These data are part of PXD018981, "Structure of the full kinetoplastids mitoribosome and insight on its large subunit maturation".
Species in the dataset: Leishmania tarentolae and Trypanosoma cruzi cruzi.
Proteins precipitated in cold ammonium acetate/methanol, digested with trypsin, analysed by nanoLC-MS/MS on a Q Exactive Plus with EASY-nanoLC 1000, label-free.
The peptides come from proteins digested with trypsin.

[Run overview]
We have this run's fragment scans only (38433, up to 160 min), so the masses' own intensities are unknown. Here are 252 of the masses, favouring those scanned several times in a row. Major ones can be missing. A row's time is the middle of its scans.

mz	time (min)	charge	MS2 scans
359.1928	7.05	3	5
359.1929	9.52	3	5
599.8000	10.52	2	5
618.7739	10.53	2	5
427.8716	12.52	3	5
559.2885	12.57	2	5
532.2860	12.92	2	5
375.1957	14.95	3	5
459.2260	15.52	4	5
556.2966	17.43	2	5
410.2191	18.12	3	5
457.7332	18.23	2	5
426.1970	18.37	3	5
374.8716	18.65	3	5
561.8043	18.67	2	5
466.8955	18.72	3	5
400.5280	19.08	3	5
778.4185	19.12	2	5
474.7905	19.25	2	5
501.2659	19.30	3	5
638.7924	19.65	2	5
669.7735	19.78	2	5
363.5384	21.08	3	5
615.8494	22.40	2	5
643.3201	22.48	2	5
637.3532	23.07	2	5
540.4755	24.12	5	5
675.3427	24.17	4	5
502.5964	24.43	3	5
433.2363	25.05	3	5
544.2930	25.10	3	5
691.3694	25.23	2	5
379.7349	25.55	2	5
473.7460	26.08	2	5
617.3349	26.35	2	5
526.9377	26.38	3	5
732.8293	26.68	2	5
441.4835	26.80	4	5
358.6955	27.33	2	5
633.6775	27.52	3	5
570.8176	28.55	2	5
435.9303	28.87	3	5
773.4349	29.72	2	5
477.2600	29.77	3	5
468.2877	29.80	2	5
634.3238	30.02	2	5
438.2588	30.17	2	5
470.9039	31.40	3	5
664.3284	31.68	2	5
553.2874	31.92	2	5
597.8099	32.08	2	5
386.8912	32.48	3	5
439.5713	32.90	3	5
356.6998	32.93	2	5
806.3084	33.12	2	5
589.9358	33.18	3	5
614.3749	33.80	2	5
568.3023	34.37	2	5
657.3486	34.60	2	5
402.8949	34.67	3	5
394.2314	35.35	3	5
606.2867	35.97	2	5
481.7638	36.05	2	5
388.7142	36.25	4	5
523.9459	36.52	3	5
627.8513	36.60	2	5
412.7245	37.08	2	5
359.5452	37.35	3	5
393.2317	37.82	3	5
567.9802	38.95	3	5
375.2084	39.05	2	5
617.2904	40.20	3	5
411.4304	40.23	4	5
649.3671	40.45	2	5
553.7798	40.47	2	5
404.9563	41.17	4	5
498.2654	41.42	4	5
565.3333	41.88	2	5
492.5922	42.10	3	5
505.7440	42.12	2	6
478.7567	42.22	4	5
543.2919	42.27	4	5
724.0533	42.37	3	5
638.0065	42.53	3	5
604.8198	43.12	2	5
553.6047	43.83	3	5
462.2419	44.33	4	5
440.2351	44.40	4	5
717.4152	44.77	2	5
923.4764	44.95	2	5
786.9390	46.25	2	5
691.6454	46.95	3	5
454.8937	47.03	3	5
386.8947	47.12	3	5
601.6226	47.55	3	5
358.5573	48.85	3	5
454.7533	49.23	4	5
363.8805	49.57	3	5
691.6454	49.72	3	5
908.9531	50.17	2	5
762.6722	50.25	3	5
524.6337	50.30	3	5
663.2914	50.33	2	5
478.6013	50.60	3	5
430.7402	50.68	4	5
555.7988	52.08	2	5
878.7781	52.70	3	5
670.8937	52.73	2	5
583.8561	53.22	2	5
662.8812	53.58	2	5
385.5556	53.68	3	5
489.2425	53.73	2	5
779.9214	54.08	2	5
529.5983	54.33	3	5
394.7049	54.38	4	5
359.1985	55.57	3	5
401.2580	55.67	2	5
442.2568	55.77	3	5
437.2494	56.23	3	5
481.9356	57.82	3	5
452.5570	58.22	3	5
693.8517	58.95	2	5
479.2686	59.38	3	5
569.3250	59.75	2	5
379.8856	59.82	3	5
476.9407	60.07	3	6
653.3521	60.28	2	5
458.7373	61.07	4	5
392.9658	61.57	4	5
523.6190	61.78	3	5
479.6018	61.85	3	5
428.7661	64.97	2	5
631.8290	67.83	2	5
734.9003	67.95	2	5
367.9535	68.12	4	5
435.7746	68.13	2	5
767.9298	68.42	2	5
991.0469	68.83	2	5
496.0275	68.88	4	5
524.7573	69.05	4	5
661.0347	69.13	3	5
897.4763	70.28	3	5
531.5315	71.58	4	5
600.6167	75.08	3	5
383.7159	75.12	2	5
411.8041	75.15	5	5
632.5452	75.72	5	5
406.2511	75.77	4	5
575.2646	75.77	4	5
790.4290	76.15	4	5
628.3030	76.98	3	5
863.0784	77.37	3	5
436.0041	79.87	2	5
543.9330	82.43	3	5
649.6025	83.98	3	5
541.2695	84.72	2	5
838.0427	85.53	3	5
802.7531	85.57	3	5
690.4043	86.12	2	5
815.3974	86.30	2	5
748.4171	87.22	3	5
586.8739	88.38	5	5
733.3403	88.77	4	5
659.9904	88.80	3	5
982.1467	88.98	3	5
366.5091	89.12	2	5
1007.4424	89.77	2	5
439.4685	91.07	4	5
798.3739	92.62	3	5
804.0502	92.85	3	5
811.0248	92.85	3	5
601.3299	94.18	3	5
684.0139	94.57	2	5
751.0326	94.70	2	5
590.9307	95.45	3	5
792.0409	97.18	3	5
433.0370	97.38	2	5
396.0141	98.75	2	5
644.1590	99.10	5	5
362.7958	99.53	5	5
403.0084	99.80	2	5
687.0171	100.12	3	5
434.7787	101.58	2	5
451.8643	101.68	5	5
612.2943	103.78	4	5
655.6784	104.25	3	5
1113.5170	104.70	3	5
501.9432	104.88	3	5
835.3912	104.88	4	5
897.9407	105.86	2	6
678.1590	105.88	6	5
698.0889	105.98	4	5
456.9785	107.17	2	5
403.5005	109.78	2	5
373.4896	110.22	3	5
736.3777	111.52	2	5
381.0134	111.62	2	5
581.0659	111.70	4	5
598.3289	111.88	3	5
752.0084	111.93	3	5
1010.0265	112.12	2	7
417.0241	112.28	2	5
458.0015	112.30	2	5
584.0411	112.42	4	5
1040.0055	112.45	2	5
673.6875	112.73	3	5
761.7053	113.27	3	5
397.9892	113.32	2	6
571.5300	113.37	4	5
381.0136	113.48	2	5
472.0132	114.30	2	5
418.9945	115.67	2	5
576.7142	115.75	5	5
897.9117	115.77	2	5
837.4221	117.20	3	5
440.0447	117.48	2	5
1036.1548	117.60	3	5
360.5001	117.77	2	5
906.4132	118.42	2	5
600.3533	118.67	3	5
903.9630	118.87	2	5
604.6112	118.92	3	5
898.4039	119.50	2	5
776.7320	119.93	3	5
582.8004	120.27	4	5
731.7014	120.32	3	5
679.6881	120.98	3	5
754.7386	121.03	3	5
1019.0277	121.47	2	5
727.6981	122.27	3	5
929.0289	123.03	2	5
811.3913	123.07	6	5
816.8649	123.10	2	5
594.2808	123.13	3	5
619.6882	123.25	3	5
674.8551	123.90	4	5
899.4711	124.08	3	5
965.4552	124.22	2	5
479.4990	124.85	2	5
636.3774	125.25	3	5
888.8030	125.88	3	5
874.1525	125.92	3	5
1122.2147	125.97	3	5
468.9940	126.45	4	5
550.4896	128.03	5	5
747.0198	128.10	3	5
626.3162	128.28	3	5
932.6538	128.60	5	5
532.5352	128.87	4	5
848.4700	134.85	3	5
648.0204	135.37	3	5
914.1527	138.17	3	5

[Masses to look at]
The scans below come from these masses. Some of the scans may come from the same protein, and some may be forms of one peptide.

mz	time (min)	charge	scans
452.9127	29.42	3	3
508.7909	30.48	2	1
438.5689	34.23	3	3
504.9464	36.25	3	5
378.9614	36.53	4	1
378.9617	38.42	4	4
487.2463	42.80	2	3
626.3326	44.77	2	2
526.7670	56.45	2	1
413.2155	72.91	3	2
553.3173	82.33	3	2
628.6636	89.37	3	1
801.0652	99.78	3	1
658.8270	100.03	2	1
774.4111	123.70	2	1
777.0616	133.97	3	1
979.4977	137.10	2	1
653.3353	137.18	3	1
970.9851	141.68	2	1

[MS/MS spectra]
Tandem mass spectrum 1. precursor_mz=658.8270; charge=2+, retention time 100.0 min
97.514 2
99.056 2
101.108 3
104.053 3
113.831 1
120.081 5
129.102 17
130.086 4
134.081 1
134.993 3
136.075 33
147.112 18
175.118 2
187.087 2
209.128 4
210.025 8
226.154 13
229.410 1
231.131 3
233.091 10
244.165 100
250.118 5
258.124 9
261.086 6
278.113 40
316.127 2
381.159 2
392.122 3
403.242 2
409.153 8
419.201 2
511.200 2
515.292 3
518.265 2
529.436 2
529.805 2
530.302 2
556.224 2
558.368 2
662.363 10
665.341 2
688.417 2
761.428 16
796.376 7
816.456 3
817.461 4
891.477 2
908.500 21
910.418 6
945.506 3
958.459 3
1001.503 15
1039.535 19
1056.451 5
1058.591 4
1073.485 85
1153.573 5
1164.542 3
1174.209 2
Ions assigned:
  101.108 imm(K)
  104.053 imm(M)
  120.081 imm(F)
  129.102 y1-H2O+
  130.086 y1-NH3+
  136.075 imm(Y)
  147.112 y1+
  226.154 y2-H2O+
  244.165 y2+
  250.118 a2+
  261.086 b2-NH3+
  278.113 b2+
  381.159 a3+
  392.122 b3-NH3+
  403.242 internal VFR
  409.153 b3+
  419.201 internal FRD
  515.292 y4+
  556.224 b4+
  662.363 y5+
  761.428 y6+
  891.477 y7-NH3+
  908.500 y7+
  958.459 b7+
  1039.535 y8+
  1056.451 b8-NH3+
  1073.485 b8+
  1153.573 y9+
Best candidate: YNMFVFRDPK
Assignment confidence: 99%

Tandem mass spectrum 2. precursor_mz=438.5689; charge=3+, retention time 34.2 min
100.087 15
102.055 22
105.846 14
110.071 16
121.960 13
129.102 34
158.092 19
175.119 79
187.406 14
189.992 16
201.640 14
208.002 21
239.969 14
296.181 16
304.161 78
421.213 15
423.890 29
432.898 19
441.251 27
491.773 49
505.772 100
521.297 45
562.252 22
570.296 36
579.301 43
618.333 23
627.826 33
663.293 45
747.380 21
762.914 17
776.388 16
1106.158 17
Ions assigned:
  102.055 imm(E)
  158.092 y1-NH3+
  175.119 y1+
  296.181 b2-NH3+
  304.161 y2+
  432.898 prec-NH3+++
  441.251 b7++
  505.772 b8++
  521.297 b4-NH3+
  562.252 y4+
  570.296 b9++
  579.301 y9++
  663.293 y5+
Best candidate: RRPQLTEEER
Assignment confidence: 99%

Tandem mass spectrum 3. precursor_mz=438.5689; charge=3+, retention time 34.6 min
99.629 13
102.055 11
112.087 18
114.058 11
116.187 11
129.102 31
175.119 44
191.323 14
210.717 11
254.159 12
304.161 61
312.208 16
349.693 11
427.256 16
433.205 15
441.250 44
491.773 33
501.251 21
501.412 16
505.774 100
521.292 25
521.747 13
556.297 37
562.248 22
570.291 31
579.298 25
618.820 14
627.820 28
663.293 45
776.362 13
The same precursor as scan 2 and at about the same time. The peaks in common include that scan's b7++, b8++, b9++, y1+, y2+, y4+, y5+ and y9++.
Ions assigned:
  102.055 imm(E)
  112.087 imm(R-NH3)
  175.119 y1+
  254.159 internal RP
  304.161 y2+
  433.205 y3+
  441.250 b7++
  501.251 y8++
  505.774 b8++
  521.292 b4-NH3+
  562.248 y4+
  570.291 b9++
  579.298 y9++
  663.293 y5+
Best candidate: RRPQLTEEER
Assignment confidence: 99%

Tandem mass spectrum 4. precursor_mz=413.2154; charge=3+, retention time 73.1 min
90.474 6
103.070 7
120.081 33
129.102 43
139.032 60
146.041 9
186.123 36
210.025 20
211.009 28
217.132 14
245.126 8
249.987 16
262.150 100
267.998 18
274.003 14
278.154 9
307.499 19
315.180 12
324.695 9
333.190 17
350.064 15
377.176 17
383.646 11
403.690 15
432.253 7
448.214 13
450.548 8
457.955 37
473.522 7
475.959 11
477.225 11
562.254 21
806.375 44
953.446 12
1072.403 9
Ions assigned:
  120.081 imm(F)
  129.102 a2+
  186.123 internal GK
  245.126 y2-NH3+
  262.150 y2+
  333.190 internal GKF
  377.176 y3+
  403.690 y7++
  432.253 b4+
  448.214 y4+
  477.225 y8++
  562.254 y5+
  806.375 y7+
  953.446 y8+
Best candidate: VGKFPFNAN(+0.98)SR
Assignment confidence: 99%

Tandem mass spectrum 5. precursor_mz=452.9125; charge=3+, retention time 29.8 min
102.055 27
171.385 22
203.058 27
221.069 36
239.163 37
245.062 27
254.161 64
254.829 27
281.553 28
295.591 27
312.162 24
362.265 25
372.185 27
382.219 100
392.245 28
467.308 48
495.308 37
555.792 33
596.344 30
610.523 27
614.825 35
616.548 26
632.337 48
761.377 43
Ions assigned:
  102.055 imm(E)
  254.161 b2+
  372.185 y6-H2O++
  382.219 b3+
  467.308 a4+
  495.308 b4+
  596.344 b5+
  632.337 y5+
  761.377 y6+
Best candidate: RPQLTEEERAK
Assignment confidence: 99%

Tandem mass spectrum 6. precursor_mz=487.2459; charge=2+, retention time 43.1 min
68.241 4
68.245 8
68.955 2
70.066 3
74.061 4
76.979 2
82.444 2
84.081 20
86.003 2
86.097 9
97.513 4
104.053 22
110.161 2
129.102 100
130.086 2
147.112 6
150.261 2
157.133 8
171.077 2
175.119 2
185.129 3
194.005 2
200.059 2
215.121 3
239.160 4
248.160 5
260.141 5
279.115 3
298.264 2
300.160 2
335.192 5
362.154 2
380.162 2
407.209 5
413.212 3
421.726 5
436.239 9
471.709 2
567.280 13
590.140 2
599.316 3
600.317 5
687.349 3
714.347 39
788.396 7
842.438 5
Ions assigned:
  74.061 imm(T)
  84.081 imm(K-NH3)
  104.053 imm(M)
  129.102 y1-H2O+
  130.086 y1-NH3+
  147.112 y1+
  248.160 y2+
  260.141 b2+
  335.192 y3+
  362.154 internal FMT-H2O
  380.162 internal FMT
  407.209 b3+
  413.212 y7-NH3++
  421.726 y7++
  436.239 y4+
  567.280 y5+
  714.347 y6+
  842.438 y7+
Best candidate: MKFMTSTK
Assignment confidence: 99%

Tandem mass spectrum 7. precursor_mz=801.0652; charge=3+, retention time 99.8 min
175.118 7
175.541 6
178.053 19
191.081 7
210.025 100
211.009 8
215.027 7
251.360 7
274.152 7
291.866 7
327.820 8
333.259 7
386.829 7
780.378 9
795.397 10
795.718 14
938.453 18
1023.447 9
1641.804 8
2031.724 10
Ions assigned: no ion series assigned
Best candidate: not identified

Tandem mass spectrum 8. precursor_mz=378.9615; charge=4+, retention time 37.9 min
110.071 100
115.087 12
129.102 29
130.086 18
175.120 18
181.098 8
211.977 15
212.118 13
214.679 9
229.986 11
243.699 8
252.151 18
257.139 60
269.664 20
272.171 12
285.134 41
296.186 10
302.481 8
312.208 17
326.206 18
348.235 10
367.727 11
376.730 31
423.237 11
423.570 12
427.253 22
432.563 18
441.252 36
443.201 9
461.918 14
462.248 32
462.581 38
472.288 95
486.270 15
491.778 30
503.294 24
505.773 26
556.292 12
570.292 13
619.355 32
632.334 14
Against scan 2, this peptide measures about 199.13 Da heavier. The peaks in common include that scan's b7++, b8++ and b9++. Moved by the same mass: that scan's y2+ to 503.294 (y4+ here).
Ions assigned:
  129.102 y1-H2O+
  130.086 y1-NH3+
  252.151 y4++
  269.664 b4++
  296.186 b2-NH3+
  326.206 b5++
  367.727 b6-H2O++
  376.730 b6++
  432.563 b10+++
  441.252 b7++
  486.270 y4-NH3+
  503.294 y4+
  505.773 b8++
  570.292 b9++
  632.334 y5+
Best candidate: RRPQLTEEERAK
Assignment confidence: 99%

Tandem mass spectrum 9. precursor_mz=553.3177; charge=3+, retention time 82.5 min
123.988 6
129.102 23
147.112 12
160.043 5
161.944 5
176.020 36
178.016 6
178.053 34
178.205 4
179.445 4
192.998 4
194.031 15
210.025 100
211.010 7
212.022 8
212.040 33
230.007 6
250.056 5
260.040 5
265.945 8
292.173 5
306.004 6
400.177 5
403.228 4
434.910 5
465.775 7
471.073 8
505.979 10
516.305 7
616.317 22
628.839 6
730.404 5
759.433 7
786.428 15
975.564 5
Ions assigned:
  129.102 y1-H2O+
  147.112 y1+
  403.228 y4+
  616.317 b6+
  759.433 y7+
  786.428 b8+
Best candidate: RPFTGGLGLDKINAAK
Assignment confidence: 90%

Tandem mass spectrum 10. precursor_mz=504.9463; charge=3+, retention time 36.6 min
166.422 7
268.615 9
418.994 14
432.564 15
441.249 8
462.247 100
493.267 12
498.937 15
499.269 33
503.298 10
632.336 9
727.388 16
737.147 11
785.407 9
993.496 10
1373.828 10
The same neutral mass as scan 8, in a different charge state. Shared peaks include scan 8's b7++, y4+ and y5+.
Ions assigned:
  441.249 b7++
  498.937 prec-H2O+++
  499.269 prec-NH3+++
  503.298 y4+
  632.336 y5+
  993.496 b8-NH3+
Best candidate: RRPQLTEEERAK
Assignment confidence: 60%

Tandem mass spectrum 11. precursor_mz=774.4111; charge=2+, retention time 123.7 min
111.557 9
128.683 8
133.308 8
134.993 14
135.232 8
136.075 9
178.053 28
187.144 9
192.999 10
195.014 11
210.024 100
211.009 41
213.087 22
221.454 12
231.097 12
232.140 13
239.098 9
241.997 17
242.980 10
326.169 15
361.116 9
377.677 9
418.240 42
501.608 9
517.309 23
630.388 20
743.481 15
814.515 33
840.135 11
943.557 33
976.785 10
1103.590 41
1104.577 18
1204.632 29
Ions assigned:
  213.087 b2-H2O+
  231.097 b2+
  232.140 y2+
  326.169 b3-H2O+
  361.116 internal C(+57.02)EA
  418.240 y4+
  517.309 y5+
  630.388 y6+
  743.481 y7+
  814.515 y8+
  943.557 y9+
  1103.590 y10+
  1204.632 y11+
Best candidate: ETLTC(+57.02)EALLVSVGR
Assignment confidence: 99%

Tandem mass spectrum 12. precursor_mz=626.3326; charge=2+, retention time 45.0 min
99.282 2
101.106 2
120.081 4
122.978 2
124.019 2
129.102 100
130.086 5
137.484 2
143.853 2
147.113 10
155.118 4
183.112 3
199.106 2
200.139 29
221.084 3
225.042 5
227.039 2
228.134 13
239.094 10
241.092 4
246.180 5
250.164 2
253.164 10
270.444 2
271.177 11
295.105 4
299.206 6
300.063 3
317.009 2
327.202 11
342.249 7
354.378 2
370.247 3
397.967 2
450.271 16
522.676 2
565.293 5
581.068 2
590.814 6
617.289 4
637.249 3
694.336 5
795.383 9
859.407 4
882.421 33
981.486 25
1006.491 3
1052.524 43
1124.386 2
Ions assigned:
  101.106 imm(K)
  120.081 imm(F)
  129.102 y1-H2O+
  130.086 y1-NH3+
  147.113 y1+
  183.112 b2-NH3+
  200.139 b2+
  246.180 y2+
  253.164 b3-H2O+
  271.177 b3+
  299.206 internal KAV
  342.249 a4+
  370.247 b4+
  450.271 y4+
  565.293 y5+
  590.814 y11++
  694.336 y6+
  795.383 y7+
  859.407 b9+
  882.421 y8+
  981.486 y9+
  1006.491 b10+
  1052.524 y10+
Best candidate: AKAVSTEDGFVK
Assignment confidence: 99%

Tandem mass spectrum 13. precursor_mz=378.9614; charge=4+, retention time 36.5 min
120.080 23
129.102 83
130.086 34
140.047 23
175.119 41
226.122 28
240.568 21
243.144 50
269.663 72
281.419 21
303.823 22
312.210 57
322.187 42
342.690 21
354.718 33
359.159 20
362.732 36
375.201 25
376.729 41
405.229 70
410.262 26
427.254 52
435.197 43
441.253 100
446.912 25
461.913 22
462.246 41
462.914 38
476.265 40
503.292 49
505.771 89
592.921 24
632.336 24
Same precursor as scan 8. Recurring here: scan 8's b4++, b6++, b7++, b8++, y4+ and y5+.
Ions assigned:
  129.102 y1-H2O+
  130.086 y1-NH3+
  243.144 y4-H2O++
  269.663 b4++
  376.729 b6++
  410.262 b3+
  441.253 b7++
  503.292 y4+
  505.771 b8++
  632.336 y5+
Best candidate: RRPQLTEEERAK
Assignment confidence: 90%

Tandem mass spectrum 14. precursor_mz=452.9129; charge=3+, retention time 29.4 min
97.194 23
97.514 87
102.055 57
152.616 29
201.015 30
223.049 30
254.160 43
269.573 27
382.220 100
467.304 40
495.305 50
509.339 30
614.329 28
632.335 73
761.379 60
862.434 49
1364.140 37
Same precursor as scan 5 and at about the same time. Shared peaks include that scan's b2+, b3+, b4+, y5+ and y6+.
Ions assigned:
  102.055 imm(E)
  254.160 b2+
  382.220 b3+
  495.305 b4+
  614.329 y5-H2O+
  632.335 y5+
  761.379 y6+
  862.434 y7+
Best candidate: RPQLTEEERAK
Assignment confidence: 99%

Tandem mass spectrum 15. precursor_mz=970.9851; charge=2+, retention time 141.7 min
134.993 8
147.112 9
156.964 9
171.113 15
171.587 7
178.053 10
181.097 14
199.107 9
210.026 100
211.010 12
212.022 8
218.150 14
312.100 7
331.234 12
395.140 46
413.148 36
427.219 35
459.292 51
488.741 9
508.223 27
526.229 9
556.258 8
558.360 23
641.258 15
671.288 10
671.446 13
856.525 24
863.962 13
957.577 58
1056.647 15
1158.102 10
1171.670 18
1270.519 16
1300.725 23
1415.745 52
Ions assigned:
  147.112 y1+
  171.113 internal PT-CO
  181.097 internal PT-H2O
  199.107 internal PT
  218.150 y2+
  312.100 b3+
  331.234 y3+
  395.140 b4-H2O+
  413.148 b4+
  427.219 internal PTLD
  459.292 y5+
  508.223 b5-H2O+
  526.229 b5+
  556.258 internal PTLDE
  558.360 y6+
  641.258 b6+
  671.288 internal PTLDED
  671.446 y7+
  856.525 y9+
  863.962 y17++
  957.577 y10+
  1056.647 y11+
  1171.670 y12+
  1270.519 b12+
  1300.725 y13+
  1415.745 y14+
Best candidate: C(+39.99)APTLDEDVTNALVGALAK
Assignment confidence: 75%

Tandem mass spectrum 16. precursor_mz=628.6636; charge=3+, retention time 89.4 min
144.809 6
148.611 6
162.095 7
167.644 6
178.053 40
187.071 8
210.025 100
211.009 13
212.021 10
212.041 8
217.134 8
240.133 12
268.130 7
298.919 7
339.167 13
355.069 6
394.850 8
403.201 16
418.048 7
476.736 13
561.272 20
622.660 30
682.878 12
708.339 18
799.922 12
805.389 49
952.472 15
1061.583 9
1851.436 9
Ions assigned:
  187.071 b2+
  268.130 b3-H2O+
  339.167 b4-H2O+
  403.201 y7++
  476.736 y8++
  561.272 y5+
  622.660 prec-H2O+++
  682.878 y12++
  708.339 y6+
  799.922 y14++
  805.389 y7+
  952.472 y8+
  1061.583 b10-H2O+
Best candidate: EGVAYKVGKFPFNANSR
Assignment confidence: 90%

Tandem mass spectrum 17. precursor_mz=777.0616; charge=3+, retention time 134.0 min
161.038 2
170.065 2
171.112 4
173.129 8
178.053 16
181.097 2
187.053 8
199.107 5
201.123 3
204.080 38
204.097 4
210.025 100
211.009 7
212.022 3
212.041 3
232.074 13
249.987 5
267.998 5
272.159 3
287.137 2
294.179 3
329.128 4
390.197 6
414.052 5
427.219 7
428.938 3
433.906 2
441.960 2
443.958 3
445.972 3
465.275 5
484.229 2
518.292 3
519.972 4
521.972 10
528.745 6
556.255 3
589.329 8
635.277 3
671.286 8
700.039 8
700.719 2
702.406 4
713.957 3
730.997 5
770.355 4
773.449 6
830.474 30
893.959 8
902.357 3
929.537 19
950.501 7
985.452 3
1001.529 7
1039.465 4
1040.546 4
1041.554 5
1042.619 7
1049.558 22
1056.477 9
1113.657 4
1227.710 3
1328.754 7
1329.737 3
Ions assigned:
  204.080 a2+
  232.074 b2+
  329.128 b3+
  390.197 y3+
  427.219 internal PTLD
  465.275 y9++
  518.292 y4+
  589.329 y5+
  671.286 internal PTLDED
  700.039 y20+++
  702.406 y6+
  773.449 y7+
  830.474 y8+
  893.959 y17++
  902.357 b8+
  929.537 y9+
  950.501 y18++
  1040.546 y20-H2O++
  1042.619 y10+
  1049.558 y20++
  1113.657 y11+
  1227.710 y12+
  1328.754 y13+
Best candidate: C(+57.02)APTLDEDVTNALVGALAKNEK
Assignment confidence: 99%

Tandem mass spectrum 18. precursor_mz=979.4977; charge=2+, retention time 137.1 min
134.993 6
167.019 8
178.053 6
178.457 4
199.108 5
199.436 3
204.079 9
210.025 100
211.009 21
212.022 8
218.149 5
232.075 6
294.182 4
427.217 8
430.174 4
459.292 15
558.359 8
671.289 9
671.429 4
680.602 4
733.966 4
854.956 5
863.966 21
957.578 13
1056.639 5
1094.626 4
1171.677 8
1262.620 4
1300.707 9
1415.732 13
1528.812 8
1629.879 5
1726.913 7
Compared with scan 17, the neutral mass is about 371.18 Da lighter. Recurring here: that scan's b2+. Moved by the same mass, divided by the ion's charge: that scan's y5+ to 218.149 (y2+ here), y8+ to 459.292 (y5+ here), y9+ to 558.359 (y6+ here), y13+ to 957.578 (y10+ here), y20++ to 863.966 (y17++ here).
Ions assigned:
  199.108 internal PT
  204.079 a2+
  218.149 y2+
  232.075 b2+
  427.217 internal PTLD
  430.174 b4+
  459.292 y5+
  558.359 y6+
  671.289 internal PTLDED
  854.956 y17-H2O++
  863.966 y17++
  957.578 y10+
  1056.639 y11+
  1171.677 y12+
  1300.707 y13+
  1415.732 y14+
  1528.812 y15+
  1629.879 y16+
  1726.913 y17+
Best candidate: C(+57.02)APTLDEDVTNALVGALAK
Assignment confidence: 99%

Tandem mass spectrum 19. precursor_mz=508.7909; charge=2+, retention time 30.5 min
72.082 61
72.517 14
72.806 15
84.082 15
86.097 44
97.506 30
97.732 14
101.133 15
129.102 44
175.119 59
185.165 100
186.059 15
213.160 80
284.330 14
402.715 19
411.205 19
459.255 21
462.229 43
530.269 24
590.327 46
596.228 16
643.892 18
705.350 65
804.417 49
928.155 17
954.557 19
Ions assigned:
  72.082 imm(V)
  84.082 imm(K-NH3)
  86.097 imm(L/I)
  175.119 y1+
  185.165 a2+
  213.160 b2+
  402.715 y7++
  459.255 y8++
  462.229 y4+
  590.327 y5+
  705.350 y6+
  804.417 y7+
Best candidate: VLVDKATDR
Assignment confidence: 99%

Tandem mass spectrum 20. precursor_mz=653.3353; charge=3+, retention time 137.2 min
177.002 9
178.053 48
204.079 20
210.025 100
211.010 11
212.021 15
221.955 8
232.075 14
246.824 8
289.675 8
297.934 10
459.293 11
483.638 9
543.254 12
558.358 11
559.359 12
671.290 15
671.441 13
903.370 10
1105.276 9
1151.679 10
Same neutral mass as scan 18, at another charge and at about the same time. The peaks in common include that scan's b2+, y5+ and y6+.
Ions assigned:
  204.079 a2+
  232.075 b2+
  459.293 y5+
  543.254 b5+
  558.358 y6+
  671.441 y7+
Best candidate: C(+57.02)APTLDEDVTNALVGALAK
Assignment confidence: 90%

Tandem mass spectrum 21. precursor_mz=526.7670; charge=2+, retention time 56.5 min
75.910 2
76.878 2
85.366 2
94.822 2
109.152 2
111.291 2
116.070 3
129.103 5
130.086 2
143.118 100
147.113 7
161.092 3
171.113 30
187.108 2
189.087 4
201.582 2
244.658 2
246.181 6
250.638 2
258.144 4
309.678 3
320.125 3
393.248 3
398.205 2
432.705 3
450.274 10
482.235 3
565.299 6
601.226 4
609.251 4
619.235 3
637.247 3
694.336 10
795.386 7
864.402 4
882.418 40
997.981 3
Relative to scan 12, the neutral mass is about 199.13 Da lighter. The peaks in common include scan 12's y1+, y2+, y4+, y5+, y6+, y7+ and y8+. Moved by the same mass: scan 12's b4+ to 171.113 (b2+ here).
Ions assigned:
  129.103 y1-H2O+
  130.086 y1-NH3+
  143.118 a2+
  147.113 y1+
  161.092 internal ST-CO
  171.113 b2+
  187.108 internal VS
  189.087 internal ST
  246.181 y2+
  258.144 b3+
  320.125 internal DGF
  393.248 y3+
  432.705 y8-H2O++
  450.274 y4+
  565.299 y5+
  694.336 y6+
  795.386 y7+
  864.402 y8-H2O+
  882.418 y8+
Best candidate: AVSTEDGFVK
Assignment confidence: 99%

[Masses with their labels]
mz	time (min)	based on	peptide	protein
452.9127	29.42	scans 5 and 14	RPQLTEEERAK	Uncharacterized protein (Q4DTK1)
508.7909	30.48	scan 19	VLVDKATDR	Dihydrolipoyl dehydrogenase (A0A7J6Y8L3)
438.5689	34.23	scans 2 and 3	RRPQLTEEER	Uncharacterized protein (Q4DTK1)
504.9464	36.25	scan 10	RRPQLTEEERAK (uncertain)	Uncharacterized protein (Q4DTK1), if the peptide is right
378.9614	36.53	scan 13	RRPQLTEEERAK	Uncharacterized protein (Q4DTK1)
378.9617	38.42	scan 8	RRPQLTEEERAK	Uncharacterized protein (Q4DTK1)
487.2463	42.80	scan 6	MKFMTSTK	Dihydrolipoyl dehydrogenase (A0A7J6Y8L3)
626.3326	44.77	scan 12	AKAVSTEDGFVK	Dihydrolipoyl dehydrogenase (A0A7J6Y8L3)
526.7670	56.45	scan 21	AVSTEDGFVK	Dihydrolipoyl dehydrogenase (A0A7J6Y8L3)
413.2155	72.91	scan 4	VGKFPFNAN(+0.98)SR	Dihydrolipoyl dehydrogenase (A0A7J6Y8L3)
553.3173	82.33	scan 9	RPFTGGLGLDKINAAK	Dihydrolipoyl dehydrogenase (A0A7J6Y8L3)
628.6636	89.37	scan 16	EGVAYKVGKFPFNANSR	Dihydrolipoyl dehydrogenase (A0A7J6Y8L3)
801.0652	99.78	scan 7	no label	-
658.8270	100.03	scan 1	YNMFVFRDPK	Uncharacterized protein (Q4DTK1)
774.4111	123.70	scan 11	ETLTC(+57.02)EALLVSVGR	Dihydrolipoyl dehydrogenase (A0A7J6Y8L3)
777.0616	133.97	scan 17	C(+57.02)APTLDEDVTNALVGALAKNEK	Dihydrolipoyl dehydrogenase (A0A7J6Y8L3)
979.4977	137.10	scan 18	C(+57.02)APTLDEDVTNALVGALAK	Dihydrolipoyl dehydrogenase (A0A7J6Y8L3)
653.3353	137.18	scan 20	C(+57.02)APTLDEDVTNALVGALAK	Dihydrolipoyl dehydrogenase (A0A7J6Y8L3)
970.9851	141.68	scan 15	C(+39.99)APTLDEDVTNALVGALAK (uncertain)	Dihydrolipoyl dehydrogenase (A0A7J6Y8L3), if the peptide is right

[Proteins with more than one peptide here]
- Scans 1, 2, 3, 5, 8, 13 and 14: 4 peptides of Uncharacterized protein (Tc00.1047053507053.40, Q4DTK1, Trypanosoma cruzi). These scans cover residues 26-47 of its 105 residues. Scan 10 may belong here too.
- Scans 4, 6, 9, 11, 12, 16, 17, 18, 19, 20 and 21: 10 peptides of Dihydrolipoyl dehydrogenase (ECC02_003979, A0A7J6Y8L3, Trypanosoma cruzi). These scans cover residues 322-351, 374-403 and 485-522 of its 581 residues. Scan 15 may belong here too.